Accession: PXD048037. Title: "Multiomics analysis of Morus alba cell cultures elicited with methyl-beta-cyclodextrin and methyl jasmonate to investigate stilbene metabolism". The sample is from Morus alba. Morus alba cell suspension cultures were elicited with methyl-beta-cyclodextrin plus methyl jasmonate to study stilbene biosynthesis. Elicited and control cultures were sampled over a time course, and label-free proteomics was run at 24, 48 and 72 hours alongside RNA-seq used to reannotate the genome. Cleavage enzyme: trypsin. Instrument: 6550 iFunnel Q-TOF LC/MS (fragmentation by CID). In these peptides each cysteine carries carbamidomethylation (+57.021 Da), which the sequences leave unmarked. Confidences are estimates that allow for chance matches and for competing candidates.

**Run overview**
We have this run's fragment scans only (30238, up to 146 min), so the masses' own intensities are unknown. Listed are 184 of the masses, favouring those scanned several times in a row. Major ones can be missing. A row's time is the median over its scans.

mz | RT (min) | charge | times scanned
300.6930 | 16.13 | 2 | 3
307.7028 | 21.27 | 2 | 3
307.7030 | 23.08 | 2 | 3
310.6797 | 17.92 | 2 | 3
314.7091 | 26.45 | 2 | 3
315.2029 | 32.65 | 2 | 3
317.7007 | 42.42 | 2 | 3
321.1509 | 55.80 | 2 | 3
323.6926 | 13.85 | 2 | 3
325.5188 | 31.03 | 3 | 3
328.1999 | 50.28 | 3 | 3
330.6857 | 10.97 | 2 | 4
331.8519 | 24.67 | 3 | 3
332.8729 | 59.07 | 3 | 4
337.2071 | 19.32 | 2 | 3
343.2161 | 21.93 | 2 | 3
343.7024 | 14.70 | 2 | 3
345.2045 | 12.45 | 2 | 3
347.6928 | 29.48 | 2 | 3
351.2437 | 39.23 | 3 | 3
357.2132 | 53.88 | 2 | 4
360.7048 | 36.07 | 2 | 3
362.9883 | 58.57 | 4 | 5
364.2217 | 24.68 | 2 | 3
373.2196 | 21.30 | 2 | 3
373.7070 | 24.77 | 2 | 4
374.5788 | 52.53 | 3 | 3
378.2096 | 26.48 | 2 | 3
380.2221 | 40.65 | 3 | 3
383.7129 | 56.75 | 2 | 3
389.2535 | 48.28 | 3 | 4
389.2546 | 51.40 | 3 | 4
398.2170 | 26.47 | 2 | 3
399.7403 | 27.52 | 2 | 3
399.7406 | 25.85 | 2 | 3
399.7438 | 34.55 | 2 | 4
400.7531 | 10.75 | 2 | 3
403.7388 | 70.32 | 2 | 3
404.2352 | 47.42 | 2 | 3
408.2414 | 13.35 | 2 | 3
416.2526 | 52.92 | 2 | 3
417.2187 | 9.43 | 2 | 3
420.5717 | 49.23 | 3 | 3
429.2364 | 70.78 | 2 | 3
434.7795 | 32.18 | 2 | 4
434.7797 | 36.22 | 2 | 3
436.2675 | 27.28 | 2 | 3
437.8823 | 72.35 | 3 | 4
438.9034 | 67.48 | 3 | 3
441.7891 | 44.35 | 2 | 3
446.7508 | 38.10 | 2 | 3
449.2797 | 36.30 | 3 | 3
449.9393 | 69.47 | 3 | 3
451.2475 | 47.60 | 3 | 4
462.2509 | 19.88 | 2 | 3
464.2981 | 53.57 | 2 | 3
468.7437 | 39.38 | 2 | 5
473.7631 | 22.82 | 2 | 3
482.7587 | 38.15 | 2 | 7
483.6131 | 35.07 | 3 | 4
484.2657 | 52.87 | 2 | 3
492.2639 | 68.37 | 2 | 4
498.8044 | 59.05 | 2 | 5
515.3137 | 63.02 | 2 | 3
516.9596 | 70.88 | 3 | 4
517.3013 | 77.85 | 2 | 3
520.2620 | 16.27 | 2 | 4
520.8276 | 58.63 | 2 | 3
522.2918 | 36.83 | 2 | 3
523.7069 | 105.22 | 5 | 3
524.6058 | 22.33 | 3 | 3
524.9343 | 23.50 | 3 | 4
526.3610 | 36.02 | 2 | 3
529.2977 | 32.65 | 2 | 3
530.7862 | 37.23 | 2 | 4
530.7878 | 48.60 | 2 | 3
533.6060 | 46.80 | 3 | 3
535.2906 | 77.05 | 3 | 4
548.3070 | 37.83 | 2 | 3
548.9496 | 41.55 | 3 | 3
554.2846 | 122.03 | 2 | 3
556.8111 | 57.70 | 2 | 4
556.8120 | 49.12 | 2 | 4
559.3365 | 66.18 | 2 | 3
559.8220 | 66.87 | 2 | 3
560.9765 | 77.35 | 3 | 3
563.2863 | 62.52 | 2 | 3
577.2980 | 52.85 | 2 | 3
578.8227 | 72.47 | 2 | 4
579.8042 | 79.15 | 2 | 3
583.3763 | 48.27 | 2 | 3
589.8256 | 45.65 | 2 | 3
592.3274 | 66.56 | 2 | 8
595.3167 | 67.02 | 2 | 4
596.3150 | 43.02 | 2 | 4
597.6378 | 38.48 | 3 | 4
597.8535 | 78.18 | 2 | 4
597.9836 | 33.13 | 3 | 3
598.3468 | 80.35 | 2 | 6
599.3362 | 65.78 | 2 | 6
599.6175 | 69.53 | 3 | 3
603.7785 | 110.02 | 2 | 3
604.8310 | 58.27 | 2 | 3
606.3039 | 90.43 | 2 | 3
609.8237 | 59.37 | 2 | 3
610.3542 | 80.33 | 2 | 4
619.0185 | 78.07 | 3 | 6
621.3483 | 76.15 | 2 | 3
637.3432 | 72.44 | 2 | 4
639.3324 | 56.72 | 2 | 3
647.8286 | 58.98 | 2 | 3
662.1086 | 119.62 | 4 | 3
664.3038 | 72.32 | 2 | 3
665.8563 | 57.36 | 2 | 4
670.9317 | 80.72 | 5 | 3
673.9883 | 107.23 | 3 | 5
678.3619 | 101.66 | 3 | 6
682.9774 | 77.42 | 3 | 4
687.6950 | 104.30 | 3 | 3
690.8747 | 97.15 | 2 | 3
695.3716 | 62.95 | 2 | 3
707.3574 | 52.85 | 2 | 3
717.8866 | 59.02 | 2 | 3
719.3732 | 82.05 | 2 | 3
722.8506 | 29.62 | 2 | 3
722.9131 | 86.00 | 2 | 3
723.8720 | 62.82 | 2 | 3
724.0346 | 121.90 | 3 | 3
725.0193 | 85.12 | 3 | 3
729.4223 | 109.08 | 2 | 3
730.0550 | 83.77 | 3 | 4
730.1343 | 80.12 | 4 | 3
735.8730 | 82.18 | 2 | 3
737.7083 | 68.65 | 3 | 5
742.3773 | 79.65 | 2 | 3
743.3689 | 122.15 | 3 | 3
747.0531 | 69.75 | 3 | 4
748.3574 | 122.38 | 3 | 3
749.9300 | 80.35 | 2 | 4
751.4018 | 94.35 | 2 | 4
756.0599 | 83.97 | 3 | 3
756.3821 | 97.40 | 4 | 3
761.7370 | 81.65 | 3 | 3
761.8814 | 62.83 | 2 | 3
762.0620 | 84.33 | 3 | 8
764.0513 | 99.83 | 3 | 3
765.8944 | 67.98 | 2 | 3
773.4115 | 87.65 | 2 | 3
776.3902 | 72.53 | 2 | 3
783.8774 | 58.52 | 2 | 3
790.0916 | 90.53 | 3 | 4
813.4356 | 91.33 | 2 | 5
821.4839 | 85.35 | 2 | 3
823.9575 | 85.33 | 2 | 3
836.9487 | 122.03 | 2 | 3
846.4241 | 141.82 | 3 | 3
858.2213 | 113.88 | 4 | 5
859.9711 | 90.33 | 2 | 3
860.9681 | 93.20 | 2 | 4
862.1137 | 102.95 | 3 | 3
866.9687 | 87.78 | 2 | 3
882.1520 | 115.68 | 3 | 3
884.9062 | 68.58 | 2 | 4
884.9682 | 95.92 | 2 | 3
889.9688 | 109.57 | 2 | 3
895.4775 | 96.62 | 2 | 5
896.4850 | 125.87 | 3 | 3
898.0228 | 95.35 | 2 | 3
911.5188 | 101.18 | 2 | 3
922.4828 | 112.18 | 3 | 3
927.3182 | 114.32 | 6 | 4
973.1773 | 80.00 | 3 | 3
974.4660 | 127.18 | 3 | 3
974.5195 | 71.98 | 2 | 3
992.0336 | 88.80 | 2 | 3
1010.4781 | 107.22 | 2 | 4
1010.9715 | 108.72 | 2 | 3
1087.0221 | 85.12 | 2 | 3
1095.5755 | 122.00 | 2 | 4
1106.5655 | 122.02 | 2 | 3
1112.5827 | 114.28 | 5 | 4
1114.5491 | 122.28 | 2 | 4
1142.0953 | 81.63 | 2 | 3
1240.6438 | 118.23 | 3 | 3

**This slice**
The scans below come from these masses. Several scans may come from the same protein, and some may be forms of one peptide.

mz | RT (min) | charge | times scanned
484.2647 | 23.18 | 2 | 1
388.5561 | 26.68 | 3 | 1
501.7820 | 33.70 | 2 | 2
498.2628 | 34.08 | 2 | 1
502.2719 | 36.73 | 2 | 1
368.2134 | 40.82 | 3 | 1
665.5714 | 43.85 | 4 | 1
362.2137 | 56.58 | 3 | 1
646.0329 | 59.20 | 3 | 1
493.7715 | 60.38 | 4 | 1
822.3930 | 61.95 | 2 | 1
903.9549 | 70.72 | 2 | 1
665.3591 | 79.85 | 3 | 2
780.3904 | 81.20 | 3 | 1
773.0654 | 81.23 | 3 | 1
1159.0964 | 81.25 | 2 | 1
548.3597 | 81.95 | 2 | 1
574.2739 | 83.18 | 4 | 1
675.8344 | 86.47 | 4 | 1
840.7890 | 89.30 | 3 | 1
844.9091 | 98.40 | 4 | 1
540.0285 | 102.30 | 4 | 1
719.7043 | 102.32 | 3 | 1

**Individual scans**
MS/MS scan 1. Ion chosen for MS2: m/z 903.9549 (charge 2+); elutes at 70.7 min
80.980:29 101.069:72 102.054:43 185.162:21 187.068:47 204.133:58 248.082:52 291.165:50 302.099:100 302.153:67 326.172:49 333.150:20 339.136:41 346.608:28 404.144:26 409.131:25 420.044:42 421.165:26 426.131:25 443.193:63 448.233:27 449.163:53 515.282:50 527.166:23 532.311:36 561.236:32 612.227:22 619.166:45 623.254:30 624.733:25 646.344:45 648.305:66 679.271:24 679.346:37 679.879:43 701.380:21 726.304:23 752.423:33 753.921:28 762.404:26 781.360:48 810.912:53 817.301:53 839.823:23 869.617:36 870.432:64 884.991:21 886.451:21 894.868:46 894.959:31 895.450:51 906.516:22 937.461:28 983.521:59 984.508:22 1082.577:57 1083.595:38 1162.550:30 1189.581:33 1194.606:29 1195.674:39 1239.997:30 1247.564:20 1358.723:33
Fragment assignments: 204.133 = y2 +GK, 291.165 = y3 +S, 532.311 = y5 +QL, 646.344 = y6 +N, 870.432 = y8 +SH, 983.521 = y9 +L, 1082.577 = y10 +V, 1195.674 = y11 +L, 1358.723 = y12 +Y, 679.879 = y12++, 810.912 = y14++ +DF, 187.068 = b2 +GE, 302.099 = b3 +D, 449.163 = b4 +F, 612.227 = b5 +Y, 937.461 = b8 +LVL, 515.282 = y5-NH3, 894.959 = prec-H2O++, 895.450 = prec-NH3++, 339.136 = internal SHN, 101.069 = Q immonium, 102.054 = E immonium
Candidate sequences:
* GEDFYLVLSHNQLSGK - confident

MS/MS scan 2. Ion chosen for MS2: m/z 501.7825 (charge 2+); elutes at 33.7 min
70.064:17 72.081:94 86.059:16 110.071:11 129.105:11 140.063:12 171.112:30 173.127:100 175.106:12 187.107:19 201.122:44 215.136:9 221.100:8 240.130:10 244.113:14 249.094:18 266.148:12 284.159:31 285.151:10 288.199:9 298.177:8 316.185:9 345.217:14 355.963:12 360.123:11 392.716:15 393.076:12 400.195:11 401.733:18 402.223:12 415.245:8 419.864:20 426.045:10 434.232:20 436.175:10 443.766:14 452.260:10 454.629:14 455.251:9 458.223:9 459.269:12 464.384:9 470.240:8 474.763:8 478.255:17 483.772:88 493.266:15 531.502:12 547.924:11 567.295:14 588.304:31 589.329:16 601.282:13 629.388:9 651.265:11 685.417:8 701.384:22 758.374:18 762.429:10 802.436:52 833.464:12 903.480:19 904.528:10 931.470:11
Fragment assignments: 288.199 = y2 +LR, 345.217 = y3 +G, 459.269 = y4 +N, 588.304 = y5 +E, 701.384 = y6 +L, 802.436 = y7 +T, 903.480 = y8 +T, 201.122 = b2 +VT, 415.245 = b4 +TL, 392.716 = y7-H2O++, 284.159 = b3-H2O, 173.127 = a2, 493.266 = prec-NH3++, 285.151 = internal NGL, 316.185 = internal TTL, 458.223 = internal TLEN, 72.081 = V immonium
Candidate sequences:
* VTTLENGLR - confident

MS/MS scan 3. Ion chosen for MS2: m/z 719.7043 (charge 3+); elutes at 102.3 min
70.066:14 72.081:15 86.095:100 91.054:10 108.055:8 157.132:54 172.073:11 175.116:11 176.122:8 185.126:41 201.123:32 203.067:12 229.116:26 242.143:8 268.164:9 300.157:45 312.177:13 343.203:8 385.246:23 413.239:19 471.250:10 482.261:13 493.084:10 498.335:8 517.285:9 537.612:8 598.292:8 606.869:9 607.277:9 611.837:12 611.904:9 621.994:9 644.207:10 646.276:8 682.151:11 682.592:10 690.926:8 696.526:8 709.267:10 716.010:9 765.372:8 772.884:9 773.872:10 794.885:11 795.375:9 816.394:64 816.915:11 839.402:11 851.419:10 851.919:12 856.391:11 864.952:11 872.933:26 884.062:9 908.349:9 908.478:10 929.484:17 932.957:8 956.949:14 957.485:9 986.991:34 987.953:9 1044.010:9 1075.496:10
Fragment assignments: 175.116 = y1 +R, 312.177 = y2 +H, 1075.496 = y8, 772.884 = y12++, 816.394 = y13++ +S, 872.933 = y14++ +L, 929.484 = y15++ +I, 986.991 = y16++ +D, 185.126 = b2 +AL, 300.157 = b3 +D, 413.239 = b4 +I, 856.391 = y6-H2O, 157.132 = a2, 385.246 = a4, 201.123 = internal LS, 203.067 = internal SD, 86.095 = L/I immonium
Candidate sequences:
* ALDILSDILQNSK(+43.01)FDEHR - doubtful

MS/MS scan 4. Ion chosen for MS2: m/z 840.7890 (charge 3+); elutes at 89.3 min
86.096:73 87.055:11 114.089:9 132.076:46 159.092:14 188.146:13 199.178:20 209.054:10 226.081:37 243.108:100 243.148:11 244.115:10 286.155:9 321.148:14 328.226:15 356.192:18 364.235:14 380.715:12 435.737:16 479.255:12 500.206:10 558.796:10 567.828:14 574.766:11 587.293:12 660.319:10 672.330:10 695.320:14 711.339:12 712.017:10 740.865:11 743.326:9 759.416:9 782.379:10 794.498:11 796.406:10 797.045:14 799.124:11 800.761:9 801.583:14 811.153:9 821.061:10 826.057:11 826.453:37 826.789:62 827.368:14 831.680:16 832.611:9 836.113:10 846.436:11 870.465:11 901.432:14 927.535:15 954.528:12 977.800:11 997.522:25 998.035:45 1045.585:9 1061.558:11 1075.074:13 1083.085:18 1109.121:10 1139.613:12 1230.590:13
Fragment assignments: 660.319 = y6, 870.465 = y8 +PI, 435.737 = y8++, 479.255 = y9++ +S, 1230.590 = y12 +DGT, 740.865 = y14++ +HI, 997.522 = y19++, 1083.085 = y20++ +K(+43.01), 1139.613 = y21++ +L, 243.108 = b2 +NQ, 356.192 = b3 +L, 927.535 = b8, 226.081 = b2-NH3, 87.055 = a1, 364.235 = internal LLH, 86.096 = L/I immonium
Candidate sequences:
* NQLK(+43.01)SSLLLHIDGTSPIAEDIGR - tentative

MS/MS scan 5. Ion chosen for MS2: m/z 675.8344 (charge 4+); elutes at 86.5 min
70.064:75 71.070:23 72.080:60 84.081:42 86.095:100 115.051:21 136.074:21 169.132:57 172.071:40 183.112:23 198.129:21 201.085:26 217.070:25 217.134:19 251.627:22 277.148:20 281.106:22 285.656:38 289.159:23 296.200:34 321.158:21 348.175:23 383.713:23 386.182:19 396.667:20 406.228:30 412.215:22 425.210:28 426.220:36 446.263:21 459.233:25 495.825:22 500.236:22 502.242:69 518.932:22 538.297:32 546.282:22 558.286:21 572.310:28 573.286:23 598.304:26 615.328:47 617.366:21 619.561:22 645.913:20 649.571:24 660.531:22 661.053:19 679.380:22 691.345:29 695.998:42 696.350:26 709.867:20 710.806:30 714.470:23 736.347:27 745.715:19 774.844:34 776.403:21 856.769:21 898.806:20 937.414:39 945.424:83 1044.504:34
Fragment assignments: 289.159 = y2 +NR, 426.220 = y3 +H, 573.286 = y4 +F, 736.347 = y5 +Y, 710.806 = y11++, 774.844 = y12++ +Q, 945.424 = y16++, 695.998 = y18+++ +PV, 502.242 = b4, 251.627 = b4++, 615.328 = b5 +I, 406.228 = b7++ +PV, 598.304 = b5-NH3, 348.175 = b6-NH3++, 425.210 = internal PVGGN, 538.297 = internal PVGGNL, 70.064 = P immonium, 72.080 = V immonium, 86.095 = L/I immonium, 136.074 = Y immonium
Candidate sequences:
* LCGK(+43.01)IPVGGNLQSFDYTAYFHNR - doubtful
* (+43.01)-LCGKIPVGGNLQSFDYTAYFHNR - doubtful

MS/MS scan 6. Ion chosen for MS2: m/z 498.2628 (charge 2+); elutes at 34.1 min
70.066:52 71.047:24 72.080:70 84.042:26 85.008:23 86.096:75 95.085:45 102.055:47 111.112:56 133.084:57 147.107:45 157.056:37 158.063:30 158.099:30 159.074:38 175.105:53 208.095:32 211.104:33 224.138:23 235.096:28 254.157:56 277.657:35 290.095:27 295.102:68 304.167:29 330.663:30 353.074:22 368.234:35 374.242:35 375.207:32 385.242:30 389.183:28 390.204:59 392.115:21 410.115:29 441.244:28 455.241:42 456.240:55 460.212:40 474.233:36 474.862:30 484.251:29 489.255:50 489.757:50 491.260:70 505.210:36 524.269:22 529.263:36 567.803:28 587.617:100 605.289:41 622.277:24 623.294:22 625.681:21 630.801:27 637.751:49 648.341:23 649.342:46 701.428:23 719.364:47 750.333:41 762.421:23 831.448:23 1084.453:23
Fragment assignments: none made
Candidate sequences: unknown

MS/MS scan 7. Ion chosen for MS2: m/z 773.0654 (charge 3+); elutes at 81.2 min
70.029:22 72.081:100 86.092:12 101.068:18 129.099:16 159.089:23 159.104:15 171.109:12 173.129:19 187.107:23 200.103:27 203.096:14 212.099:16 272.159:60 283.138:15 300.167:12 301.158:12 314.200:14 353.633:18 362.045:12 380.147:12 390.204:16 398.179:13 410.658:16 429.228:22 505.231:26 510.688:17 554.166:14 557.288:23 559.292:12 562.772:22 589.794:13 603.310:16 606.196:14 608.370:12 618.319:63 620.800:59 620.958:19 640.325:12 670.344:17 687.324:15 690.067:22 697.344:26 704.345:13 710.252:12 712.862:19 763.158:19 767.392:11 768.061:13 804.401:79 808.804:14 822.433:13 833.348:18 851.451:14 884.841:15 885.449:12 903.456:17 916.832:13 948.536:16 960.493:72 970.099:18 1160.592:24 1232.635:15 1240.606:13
Fragment assignments: 390.204 = y4, 505.231 = y5 +D, 618.319 = y6 +I, 804.401 = y7 +W, 903.456 = y8 +V, 960.493 = y9 +G, 1160.592 = y11 +TV, 171.109 = b2 +VA, 272.159 = b3 +T, 301.158 = y3-H2O, 885.449 = y8-H2O, 697.344 = b7-H2O, 1240.606 = b13-H2O, 767.392 = prec-NH3+++, 200.103 = internal AQ, 300.167 = internal WI, 72.081 = V immonium, 159.089 = W immonium
Candidate sequences:
* VATESNLAAQTATVGVWIDAGSR - fairly confident

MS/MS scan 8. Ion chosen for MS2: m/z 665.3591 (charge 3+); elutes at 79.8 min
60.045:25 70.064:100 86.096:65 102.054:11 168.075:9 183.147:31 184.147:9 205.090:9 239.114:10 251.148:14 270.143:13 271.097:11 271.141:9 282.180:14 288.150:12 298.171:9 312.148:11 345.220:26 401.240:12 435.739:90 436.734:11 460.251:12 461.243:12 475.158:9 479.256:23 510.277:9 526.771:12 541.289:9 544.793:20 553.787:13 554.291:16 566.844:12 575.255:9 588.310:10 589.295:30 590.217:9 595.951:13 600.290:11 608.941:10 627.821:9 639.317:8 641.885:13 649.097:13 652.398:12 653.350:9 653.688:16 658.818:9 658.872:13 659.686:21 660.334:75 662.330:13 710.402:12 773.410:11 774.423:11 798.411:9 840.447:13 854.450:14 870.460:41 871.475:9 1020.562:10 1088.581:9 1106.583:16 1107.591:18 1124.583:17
Fragment assignments: 345.220 = y3 +IGR, 460.251 = y4 +D, 589.295 = y5 +E, 660.334 = y6 +A, 773.410 = y7 +I, 870.460 = y8 +P, 435.739 = y8++, 479.256 = y9++ +S, 288.150 = b3 +SSL, 401.240 = b4 +L, 1124.583 = b11, 270.143 = b3-H2O, 510.277 = b10-H2O++, 1106.583 = b11-H2O, 553.787 = b11-H2O++, 658.872 = b13-H2O++, 60.045 = a1, 659.686 = prec-NH3+++, 251.148 = internal LH, 282.180 = internal PIA, 70.064 = P immonium, 86.096 = L/I immonium, 102.054 = E immonium, 554.291 = b11-H2O++ isotope, 1107.591 = b11-H2O isotope
Candidate sequences:
* SSLLLHIDGTSPIAEDIGR - confident

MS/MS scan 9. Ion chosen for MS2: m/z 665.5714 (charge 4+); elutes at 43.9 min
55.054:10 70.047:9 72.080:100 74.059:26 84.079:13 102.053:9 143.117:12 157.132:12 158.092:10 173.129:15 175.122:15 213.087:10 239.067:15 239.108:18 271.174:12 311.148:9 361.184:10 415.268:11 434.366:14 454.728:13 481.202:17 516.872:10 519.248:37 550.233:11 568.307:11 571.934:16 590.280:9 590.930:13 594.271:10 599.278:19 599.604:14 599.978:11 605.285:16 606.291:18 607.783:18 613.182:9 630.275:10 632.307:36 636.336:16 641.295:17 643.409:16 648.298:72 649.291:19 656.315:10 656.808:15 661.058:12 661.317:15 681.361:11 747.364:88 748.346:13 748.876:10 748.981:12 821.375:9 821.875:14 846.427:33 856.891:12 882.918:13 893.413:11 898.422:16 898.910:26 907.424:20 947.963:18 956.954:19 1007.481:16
Fragment assignments: 175.122 = y1 +R, 519.248 = y4 +NTE, 648.298 = y5 +E, 747.364 = y6 +V, 846.427 = y7 +V, 681.361 = b6, 821.375 = b14++, 856.891 = b15++ +A, 907.424 = b16++ +T, 605.285 = b16+++, 956.954 = b17++ +V, 158.092 = y1-NH3, 630.275 = y5-H2O, 898.422 = b16-H2O++, 898.910 = b16-NH3++, 947.963 = b17-H2O++, 661.058 = prec-H2O++++, 661.317 = prec-NH3++++, 72.080 = V immonium, 74.059 = T immonium, 821.875 = b14++ isotope
Candidate sequences:
* LTHTDIPEEDRYGNATVVENTER - fairly confident

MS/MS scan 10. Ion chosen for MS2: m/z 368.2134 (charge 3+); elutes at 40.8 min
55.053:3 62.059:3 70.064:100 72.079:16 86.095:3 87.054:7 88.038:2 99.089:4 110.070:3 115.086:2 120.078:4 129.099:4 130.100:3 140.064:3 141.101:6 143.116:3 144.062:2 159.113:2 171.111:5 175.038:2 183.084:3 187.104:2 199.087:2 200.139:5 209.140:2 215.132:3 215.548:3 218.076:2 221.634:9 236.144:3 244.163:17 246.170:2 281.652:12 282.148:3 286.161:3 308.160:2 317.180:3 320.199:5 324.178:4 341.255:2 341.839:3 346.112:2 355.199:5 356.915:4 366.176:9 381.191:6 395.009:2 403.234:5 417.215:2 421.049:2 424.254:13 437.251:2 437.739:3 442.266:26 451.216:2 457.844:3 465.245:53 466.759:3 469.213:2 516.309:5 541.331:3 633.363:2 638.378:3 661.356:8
Fragment assignments: 244.163 = y2 +PK, 442.266 = y4 +PT, 221.634 = y4++, 541.331 = y5 +V, 638.378 = y6 +P, 366.176 = b3 +HVE, 465.245 = b4 +V, 281.652 = b5++ +P, 661.356 = b6 +V, 424.254 = y4-H2O, 209.140 = a2, 437.251 = a4, 70.064 = P immonium, 72.079 = V immonium, 110.070 = H immonium
Candidate sequences:
* HVEVPVPTPK - fairly confident

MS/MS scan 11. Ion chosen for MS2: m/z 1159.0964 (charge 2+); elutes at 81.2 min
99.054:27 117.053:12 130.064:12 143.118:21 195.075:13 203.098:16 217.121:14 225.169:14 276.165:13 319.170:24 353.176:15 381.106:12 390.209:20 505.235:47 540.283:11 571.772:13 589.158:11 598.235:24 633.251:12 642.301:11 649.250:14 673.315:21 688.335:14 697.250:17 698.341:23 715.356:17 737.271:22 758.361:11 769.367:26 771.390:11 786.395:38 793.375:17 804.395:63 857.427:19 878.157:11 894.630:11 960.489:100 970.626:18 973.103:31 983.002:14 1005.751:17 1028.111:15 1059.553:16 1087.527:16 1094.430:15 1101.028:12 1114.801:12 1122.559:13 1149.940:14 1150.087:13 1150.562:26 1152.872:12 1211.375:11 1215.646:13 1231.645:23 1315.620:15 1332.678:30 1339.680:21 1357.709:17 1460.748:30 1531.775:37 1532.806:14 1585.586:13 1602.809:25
Same neutral mass as scan 7, at another charge and at about the same time. Recurring here: that scan's y4, y5, y7 and y9.
Fragment assignments: 319.170 = y3 +GSR, 390.209 = y4 +A, 505.235 = y5 +D, 804.395 = y7 +WI, 960.489 = y9 +GV, 1059.553 = y10 +V, 1231.645 = y12 +AT, 1332.678 = y13 +T, 1460.748 = y14 +Q, 1531.775 = y15 +A, 1602.809 = y16 +A, 715.356 = b7, 786.395 = b8 +A, 857.427 = b9 +A, 1357.709 = b14, 1101.028 = y22-NH3++, 698.341 = b7-NH3, 769.367 = b8-NH3, 1339.680 = b14-H2O, 143.118 = a2, 1150.087 = prec-H2O++, 1150.562 = prec-NH3++
Candidate sequences:
* VATESNLAAQTATVGVWIDAGSR - confident

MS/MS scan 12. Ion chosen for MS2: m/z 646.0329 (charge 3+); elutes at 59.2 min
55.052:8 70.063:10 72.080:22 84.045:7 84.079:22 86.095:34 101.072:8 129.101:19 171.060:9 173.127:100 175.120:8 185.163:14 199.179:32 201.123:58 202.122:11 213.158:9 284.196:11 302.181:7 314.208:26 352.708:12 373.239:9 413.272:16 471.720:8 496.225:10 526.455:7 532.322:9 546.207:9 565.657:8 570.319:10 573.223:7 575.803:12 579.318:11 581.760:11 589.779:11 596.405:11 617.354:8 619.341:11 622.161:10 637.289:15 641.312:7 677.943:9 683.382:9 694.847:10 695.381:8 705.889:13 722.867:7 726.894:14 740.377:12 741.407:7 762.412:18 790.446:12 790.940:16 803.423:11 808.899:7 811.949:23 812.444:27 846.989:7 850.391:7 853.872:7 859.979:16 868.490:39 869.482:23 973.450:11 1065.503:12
Fragment assignments: 619.341 = y11++, 683.382 = y13++ +GA, 726.894 = y14++ +S, 762.412 = y15++ +A, 811.949 = y16++ +V, 868.490 = y17++ +I, 201.123 = b2 +TV, 314.208 = b3 +I, 413.272 = b4 +V, 532.322 = b11++, 859.979 = y17-NH3++, 173.127 = a2, 213.158 = internal VI, 284.196 = internal IVA, 72.080 = V immonium, 84.045 = E-H2O immonium, 86.095 = L/I immonium, 812.444 = y16++ isotope
Candidate sequences:
* TVIVASGAVKHEDIVGAVK(+43.01) - doubtful
* TVIVASGAVK(+43.01)HEDIVGAVK - doubtful

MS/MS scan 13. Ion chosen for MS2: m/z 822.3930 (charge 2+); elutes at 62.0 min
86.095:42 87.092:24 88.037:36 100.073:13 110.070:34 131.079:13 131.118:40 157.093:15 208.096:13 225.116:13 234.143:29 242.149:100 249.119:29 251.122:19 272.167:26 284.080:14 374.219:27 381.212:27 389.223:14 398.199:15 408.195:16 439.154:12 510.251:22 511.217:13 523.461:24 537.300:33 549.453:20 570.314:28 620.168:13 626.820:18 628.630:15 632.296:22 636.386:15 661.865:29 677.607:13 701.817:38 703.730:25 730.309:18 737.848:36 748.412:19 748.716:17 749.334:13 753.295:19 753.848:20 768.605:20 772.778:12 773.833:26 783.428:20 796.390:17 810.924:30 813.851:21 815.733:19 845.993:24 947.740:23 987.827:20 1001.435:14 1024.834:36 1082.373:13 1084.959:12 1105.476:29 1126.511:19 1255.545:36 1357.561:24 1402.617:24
Fragment assignments: 234.143 = y2 +SK, 381.212 = y3 +F, 537.300 = y5 +GV, 1126.511 = y10, 1255.545 = y11 +E, 1402.617 = y12 +F, 701.817 = y12++, 242.149 = b2 +LQ, 389.223 = b3 +F, 632.296 = b5 +EN, 86.095 = L/I immonium
Candidate sequences:
* LQFENSCEVGVFSK - confident

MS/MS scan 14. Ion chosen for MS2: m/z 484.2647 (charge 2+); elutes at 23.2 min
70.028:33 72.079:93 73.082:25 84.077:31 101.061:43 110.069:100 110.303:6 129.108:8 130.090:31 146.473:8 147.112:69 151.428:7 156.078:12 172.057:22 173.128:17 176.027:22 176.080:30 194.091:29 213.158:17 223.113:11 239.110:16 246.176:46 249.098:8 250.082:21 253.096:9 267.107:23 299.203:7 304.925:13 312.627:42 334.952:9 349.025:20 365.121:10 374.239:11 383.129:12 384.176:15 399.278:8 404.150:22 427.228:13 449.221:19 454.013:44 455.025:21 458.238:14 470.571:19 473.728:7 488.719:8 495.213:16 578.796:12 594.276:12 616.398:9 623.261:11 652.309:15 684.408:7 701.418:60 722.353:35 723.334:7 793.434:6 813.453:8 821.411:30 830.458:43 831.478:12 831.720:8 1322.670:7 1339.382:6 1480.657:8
Fragment assignments: 147.112 = y1 +K, 246.176 = y2 +V, 374.239 = y4 +GA, 701.418 = y7 +DIV, 830.458 = y8 +E, 267.107 = b2 +HE, 495.213 = b4 +DI, 594.276 = b5 +V, 722.353 = b7 +GA, 821.411 = b8 +V, 249.098 = b2-H2O, 239.110 = a2, 213.158 = internal IV, 72.079 = V immonium, 110.069 = H immonium
Candidate sequences:
* HEDIVGAVK - confident

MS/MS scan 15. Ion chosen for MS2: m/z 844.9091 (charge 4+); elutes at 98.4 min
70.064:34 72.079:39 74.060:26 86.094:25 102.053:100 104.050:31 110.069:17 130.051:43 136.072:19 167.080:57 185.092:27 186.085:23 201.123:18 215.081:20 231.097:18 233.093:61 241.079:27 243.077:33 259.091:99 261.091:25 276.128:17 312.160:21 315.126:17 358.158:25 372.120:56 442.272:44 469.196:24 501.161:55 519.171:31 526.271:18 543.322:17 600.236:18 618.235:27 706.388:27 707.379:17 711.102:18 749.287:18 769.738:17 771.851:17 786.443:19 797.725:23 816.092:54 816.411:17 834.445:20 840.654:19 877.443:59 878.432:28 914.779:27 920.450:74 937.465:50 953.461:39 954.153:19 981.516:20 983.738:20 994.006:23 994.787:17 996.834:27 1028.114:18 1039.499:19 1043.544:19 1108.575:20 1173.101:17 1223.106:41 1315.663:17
Fragment assignments: 442.272 = y4, 543.322 = y5 +T, 706.388 = y6 +Y, 834.445 = y7 +Q, 981.516 = y8 +F, 937.465 = y16++, 994.006 = y17++ +I, 1043.544 = y18++ +V, 1223.106 = y21++ +TEE, 1315.663 = y23++ +GQ, 877.443 = y23+++, 920.450 = y24+++ +E, 953.461 = y25+++ +V, 1039.499 = y27+++ +EE, 261.091 = b2 +EM, 519.171 = b4 +EE, 618.235 = b5 +V, 243.077 = b2-H2O, 372.120 = b3-H2O, 501.161 = b4-H2O, 600.236 = b5-H2O, 102.053 = a1, 233.093 = a2, 840.654 = prec-NH3++++, 186.085 = internal GQ, 231.097 = internal TE, 241.079 = internal EE-H2O, 259.091 = internal EE, 315.126 = internal EGQ, 358.158 = internal EEV, 70.064 = P immonium, 72.079 = V immonium, 74.060 = T immonium, 86.094 = L/I immonium, 104.050 = M immonium, 110.069 = H immonium
Candidate sequences:
* EMEEVEGQTEEVIFDHLHATAFQYTPLGR - fairly confident

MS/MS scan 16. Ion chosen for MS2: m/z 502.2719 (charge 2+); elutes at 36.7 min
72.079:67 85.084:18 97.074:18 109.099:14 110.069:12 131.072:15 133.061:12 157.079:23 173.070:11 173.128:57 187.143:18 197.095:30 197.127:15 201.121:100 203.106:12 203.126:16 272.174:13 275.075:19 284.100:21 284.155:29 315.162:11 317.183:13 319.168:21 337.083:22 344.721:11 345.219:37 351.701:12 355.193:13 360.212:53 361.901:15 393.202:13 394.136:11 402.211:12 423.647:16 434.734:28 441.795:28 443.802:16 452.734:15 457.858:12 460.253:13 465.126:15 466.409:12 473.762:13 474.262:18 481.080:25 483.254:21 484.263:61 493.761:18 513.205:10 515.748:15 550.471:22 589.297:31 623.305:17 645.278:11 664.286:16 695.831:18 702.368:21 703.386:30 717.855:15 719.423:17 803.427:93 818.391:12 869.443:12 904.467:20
Compared with scan 2, the neutral mass is about 0.98 Da heavier. The peaks in common include scan 2's b2 and y3. Shifted by that mass: that scan's y4 to 460.253, y5 to 589.297, y6 to 702.368, y7 to 803.427, y8 to 904.467.
Fragment assignments: 345.219 = y3 +GLR, 460.253 = y4 +N(+0.98), 589.297 = y5 +E, 702.368 = y6 +L, 803.427 = y7 +T, 402.211 = y7++, 904.467 = y8 +T, 452.734 = y8++, 201.121 = b2 +VT, 393.202 = y7-H2O++, 284.155 = b3-H2O, 173.128 = a2, 493.761 = prec-NH3++, 72.079 = V immonium
Candidate sequences:
* VTTLEN(+0.98)GLR - fairly confident

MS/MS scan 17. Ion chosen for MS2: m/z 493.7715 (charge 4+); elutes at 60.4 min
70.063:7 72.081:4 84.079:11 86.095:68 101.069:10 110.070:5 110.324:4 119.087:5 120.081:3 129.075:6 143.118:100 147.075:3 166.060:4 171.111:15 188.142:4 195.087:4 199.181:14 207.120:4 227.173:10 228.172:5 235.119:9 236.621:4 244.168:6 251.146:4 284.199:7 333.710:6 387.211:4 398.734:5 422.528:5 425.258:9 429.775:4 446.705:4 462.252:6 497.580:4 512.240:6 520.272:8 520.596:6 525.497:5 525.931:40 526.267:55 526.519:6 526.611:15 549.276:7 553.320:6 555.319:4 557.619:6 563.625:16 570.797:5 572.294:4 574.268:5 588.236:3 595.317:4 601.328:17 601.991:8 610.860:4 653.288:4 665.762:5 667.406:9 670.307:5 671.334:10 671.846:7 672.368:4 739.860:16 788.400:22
Fragment assignments: 425.258 = y3 +HLR, 553.320 = y4 +Q, 333.710 = y5++ +L, 462.252 = y7++ +QE, 671.334 = y11++, 739.860 = y12++ +H, 788.400 = y13++ +P, 525.931 = y13+++, 563.625 = y14+++ +L, 601.328 = y15+++ +L, 171.111 = b2 +GL, 284.199 = b3 +L, 143.118 = a2, 199.181 = internal LL-CO, 227.173 = internal LL, 235.119 = internal PH, 251.146 = internal HL, 653.288 = internal PHTTTD, 70.063 = P immonium, 86.095 = L/I immonium, 101.069 = Q immonium, 110.070 = H immonium, 526.267 = y13+++ isotope
Candidate sequences:
* GLLLPHTTTDQELQHLR - confident

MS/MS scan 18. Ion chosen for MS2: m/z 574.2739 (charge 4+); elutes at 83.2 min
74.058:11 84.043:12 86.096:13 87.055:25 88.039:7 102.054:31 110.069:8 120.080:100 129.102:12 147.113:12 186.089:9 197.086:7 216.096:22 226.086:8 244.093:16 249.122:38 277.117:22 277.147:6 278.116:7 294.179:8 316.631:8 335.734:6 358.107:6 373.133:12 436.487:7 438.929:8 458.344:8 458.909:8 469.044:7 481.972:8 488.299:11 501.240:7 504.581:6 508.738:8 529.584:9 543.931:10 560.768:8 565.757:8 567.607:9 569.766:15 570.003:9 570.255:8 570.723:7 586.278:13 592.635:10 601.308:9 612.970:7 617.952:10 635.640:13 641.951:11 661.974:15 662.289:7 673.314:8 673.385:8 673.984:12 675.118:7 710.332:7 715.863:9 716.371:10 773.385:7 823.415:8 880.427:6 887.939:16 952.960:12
Fragment assignments: 147.113 = y1 +K, 294.179 = y2 +F, 601.308 = y9++, 715.863 = y12++ +GTA, 823.415 = y14++ +TN, 887.939 = y15++ +E, 673.314 = y17+++ +NE, 277.117 = b2 +FE, 129.102 = y1-H2O, 249.122 = a2, 569.766 = prec-H2O++++, 570.003 = prec-NH3++++, 373.133 = internal ENE, 74.058 = T immonium, 84.043 = E-H2O immonium, 86.096 = L/I immonium, 87.055 = N immonium, 102.054 = E immonium, 110.069 = H immonium, 120.080 = F immonium, 570.255 = prec-NH3++++ isotope, 716.371 = y12++ isotope
Candidate sequences:
* FENEETNGTAHFLEHMIFK - fairly confident

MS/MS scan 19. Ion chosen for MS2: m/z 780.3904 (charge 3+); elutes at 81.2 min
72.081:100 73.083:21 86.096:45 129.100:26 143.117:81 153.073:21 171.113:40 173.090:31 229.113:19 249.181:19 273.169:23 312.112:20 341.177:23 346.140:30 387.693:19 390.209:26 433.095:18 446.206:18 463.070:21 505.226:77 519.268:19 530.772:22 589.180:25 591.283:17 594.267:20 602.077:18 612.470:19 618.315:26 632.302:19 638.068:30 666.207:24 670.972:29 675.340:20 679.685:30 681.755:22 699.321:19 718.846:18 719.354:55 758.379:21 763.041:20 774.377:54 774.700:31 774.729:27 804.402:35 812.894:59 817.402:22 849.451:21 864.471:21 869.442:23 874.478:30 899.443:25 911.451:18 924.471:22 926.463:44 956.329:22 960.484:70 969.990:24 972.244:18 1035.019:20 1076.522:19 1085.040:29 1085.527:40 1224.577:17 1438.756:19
Fragment assignments: none made
Candidate sequences: unassigned

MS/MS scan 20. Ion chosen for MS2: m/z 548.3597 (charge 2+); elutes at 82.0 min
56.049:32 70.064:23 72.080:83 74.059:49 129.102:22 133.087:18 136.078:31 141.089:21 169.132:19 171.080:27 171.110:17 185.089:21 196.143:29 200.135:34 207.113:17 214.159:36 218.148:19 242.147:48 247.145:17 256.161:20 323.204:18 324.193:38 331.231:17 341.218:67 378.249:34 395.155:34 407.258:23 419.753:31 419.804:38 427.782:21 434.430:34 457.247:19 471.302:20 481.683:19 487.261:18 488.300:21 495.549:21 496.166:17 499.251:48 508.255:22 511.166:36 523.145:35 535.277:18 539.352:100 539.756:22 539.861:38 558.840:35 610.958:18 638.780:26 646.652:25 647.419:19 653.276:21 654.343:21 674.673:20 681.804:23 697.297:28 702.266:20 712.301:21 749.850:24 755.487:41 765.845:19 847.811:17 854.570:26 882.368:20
Fragment assignments: none made
Candidate sequences: no reliable match

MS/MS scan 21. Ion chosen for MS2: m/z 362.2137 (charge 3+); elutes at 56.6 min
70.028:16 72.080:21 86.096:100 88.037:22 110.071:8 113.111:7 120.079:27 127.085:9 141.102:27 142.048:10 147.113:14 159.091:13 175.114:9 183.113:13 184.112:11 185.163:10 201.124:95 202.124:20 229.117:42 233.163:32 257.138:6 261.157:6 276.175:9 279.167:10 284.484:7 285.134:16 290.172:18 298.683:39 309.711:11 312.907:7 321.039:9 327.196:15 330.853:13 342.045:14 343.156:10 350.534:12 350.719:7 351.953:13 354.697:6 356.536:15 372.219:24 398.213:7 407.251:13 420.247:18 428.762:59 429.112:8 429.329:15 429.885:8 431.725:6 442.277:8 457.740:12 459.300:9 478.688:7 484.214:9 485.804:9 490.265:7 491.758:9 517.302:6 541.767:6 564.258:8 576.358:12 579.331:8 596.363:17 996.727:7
Fragment assignments: 459.300 = y3 +K(+43.01)IR, 596.363 = y4 +H, 298.683 = y4++, 372.219 = y5++ +F, 428.762 = y6++ +I, 229.117 = b2 +DL, 442.277 = y3-NH3, 579.331 = y4-NH3, 290.172 = y4-NH3++, 420.247 = y6-NH3++, 201.124 = a2, 356.536 = prec-NH3+++, 233.163 = internal IF-CO, 257.138 = internal FH-CO, 261.157 = internal IF, 285.134 = internal FH, 86.096 = L/I immonium, 88.037 = D immonium, 110.071 = H immonium, 120.079 = F immonium
Candidate sequences:
* DLIFHK(+43.01)IR - fairly confident

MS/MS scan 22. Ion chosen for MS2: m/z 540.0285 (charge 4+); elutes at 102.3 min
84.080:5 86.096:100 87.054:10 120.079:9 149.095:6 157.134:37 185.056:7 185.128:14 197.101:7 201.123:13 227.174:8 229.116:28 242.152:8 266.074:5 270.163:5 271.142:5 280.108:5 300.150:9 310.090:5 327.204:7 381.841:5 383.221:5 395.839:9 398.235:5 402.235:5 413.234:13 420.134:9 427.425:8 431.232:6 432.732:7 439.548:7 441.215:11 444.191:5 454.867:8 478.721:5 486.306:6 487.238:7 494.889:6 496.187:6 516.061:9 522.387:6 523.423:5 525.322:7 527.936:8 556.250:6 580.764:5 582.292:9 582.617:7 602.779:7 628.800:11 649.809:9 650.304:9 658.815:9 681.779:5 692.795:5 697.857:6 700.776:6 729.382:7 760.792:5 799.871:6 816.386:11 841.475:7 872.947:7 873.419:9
Fragment assignments: none made
Candidate sequences: unidentified

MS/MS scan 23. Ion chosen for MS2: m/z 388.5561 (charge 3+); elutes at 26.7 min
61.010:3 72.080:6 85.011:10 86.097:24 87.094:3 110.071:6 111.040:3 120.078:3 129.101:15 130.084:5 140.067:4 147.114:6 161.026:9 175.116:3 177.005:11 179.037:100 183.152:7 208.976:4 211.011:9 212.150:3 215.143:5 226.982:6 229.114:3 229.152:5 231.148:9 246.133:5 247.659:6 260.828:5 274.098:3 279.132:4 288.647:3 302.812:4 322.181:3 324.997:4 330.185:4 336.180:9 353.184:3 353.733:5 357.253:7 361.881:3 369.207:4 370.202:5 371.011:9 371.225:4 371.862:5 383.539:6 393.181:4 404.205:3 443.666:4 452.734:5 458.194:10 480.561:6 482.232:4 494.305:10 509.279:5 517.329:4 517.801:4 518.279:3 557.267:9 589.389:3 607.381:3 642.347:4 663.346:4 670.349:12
Fragment assignments: 147.114 = y1 +K, 357.253 = y3 +PL, 494.305 = y4 +H, 247.659 = y4++, 607.381 = y5 +I, 353.733 = y6++ +V, 458.194 = b4, 557.267 = b5 +V, 279.132 = b5++, 670.349 = b6 +I, 404.205 = b7++ +H, 452.734 = b8++ +P, 509.279 = b9++ +L, 129.101 = y1-H2O, 130.084 = y1-NH3, 72.080 = V immonium, 86.097 = L/I immonium, 110.071 = H immonium
Candidate sequences:
* RGEDVIHPLK - confident

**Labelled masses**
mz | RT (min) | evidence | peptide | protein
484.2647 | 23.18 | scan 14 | HEDIVGAVK | mitochondrial processing peptidase (W9QID6)
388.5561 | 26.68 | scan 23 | RGEDVIHPLK | DnaJ-like protein (W9QKT3)
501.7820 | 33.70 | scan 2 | VTTLENGLR | mitochondrial processing peptidase (W9QID6)
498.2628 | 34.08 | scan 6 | unlabelled | -
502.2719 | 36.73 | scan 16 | VTTLEN(+0.98)GLR | mitochondrial processing peptidase (W9QID6)
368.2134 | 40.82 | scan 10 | HVEVPVPTPK | a variant or close relative of Putative quinone-oxidoreductase-like protein (W9RLQ1)
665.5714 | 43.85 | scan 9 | LTHTDIPEEDRYGNATVVENTER | Activator of 90 kDa heat shock protein ATPase-1-like protein (W9SFX3)
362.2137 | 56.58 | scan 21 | DLIFHK(+43.01)IR | Activator of 90 kDa heat shock protein ATPase-1-like protein (W9SFX3)
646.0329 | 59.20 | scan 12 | TVIVASGAVKHEDIVGAVK(+43.01) (only a guess) | mitochondrial processing peptidase (W9QID6), if the peptide is right
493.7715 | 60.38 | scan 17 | GLLLPHTTTDQELQHLR | EIF6
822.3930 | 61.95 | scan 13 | LQFENSCEVGVFSK | EIF6
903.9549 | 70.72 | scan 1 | GEDFYLVLSHNQLSGK | Polygalacturonase inhibitor (W9SID6)
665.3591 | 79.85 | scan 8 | SSLLLHIDGTSPIAEDIGR | mitochondrial processing peptidase (W9QID6)
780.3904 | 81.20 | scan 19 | unlabelled | -
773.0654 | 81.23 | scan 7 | VATESNLAAQTATVGVWIDAGSR | mitochondrial processing peptidase (W9QID6)
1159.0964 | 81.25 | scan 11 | VATESNLAAQTATVGVWIDAGSR | mitochondrial processing peptidase (W9QID6)
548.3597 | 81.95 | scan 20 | unlabelled | -
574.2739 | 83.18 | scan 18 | FENEETNGTAHFLEHMIFK | mitochondrial processing peptidase (W9QID6)
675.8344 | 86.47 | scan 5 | LCGK(+43.01)IPVGGNLQSFDYTAYFHNR (only a guess) | Polygalacturonase inhibitor (W9SID6), if the peptide is right
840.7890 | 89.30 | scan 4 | NQLK(+43.01)SSLLLHIDGTSPIAEDIGR (only a guess) | mitochondrial processing peptidase (W9QID6), if the peptide is right
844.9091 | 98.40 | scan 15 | EMEEVEGQTEEVIFDHLHATAFQYTPLGR | mitochondrial processing peptidase (W9QID6)
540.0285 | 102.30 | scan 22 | unlabelled | -
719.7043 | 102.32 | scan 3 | ALDILSDILQNSK(+43.01)FDEHR (only a guess) | mitochondrial processing peptidase (W9QID6), if the peptide is right

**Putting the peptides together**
- Scans 2, 7, 8, 11, 14, 15, 16 and 18: 6 peptides of mitochondrial processing peptidase (L484_021009, W9QID6, Morus notabilis). These scans cover residues 102-152, 224-252, 292-300 and 451-469 of its 534 residues. Scans 3, 4 and 12 may belong here too.
- Scans 9 and 21: 2 peptides of Activator of 90 kDa heat shock protein ATPase-1-like protein (L484_028032, W9SFX3, Morus notabilis). These scans cover residues 312-334 and 338-345 of its 352 residues.
- Scans 13 and 17: 2 peptides of Eukaryotic translation initiation factor 6 (EIF6, W9RQ79, Morus notabilis). These scans cover residues 174-187 and 238-254 of its 414 residues.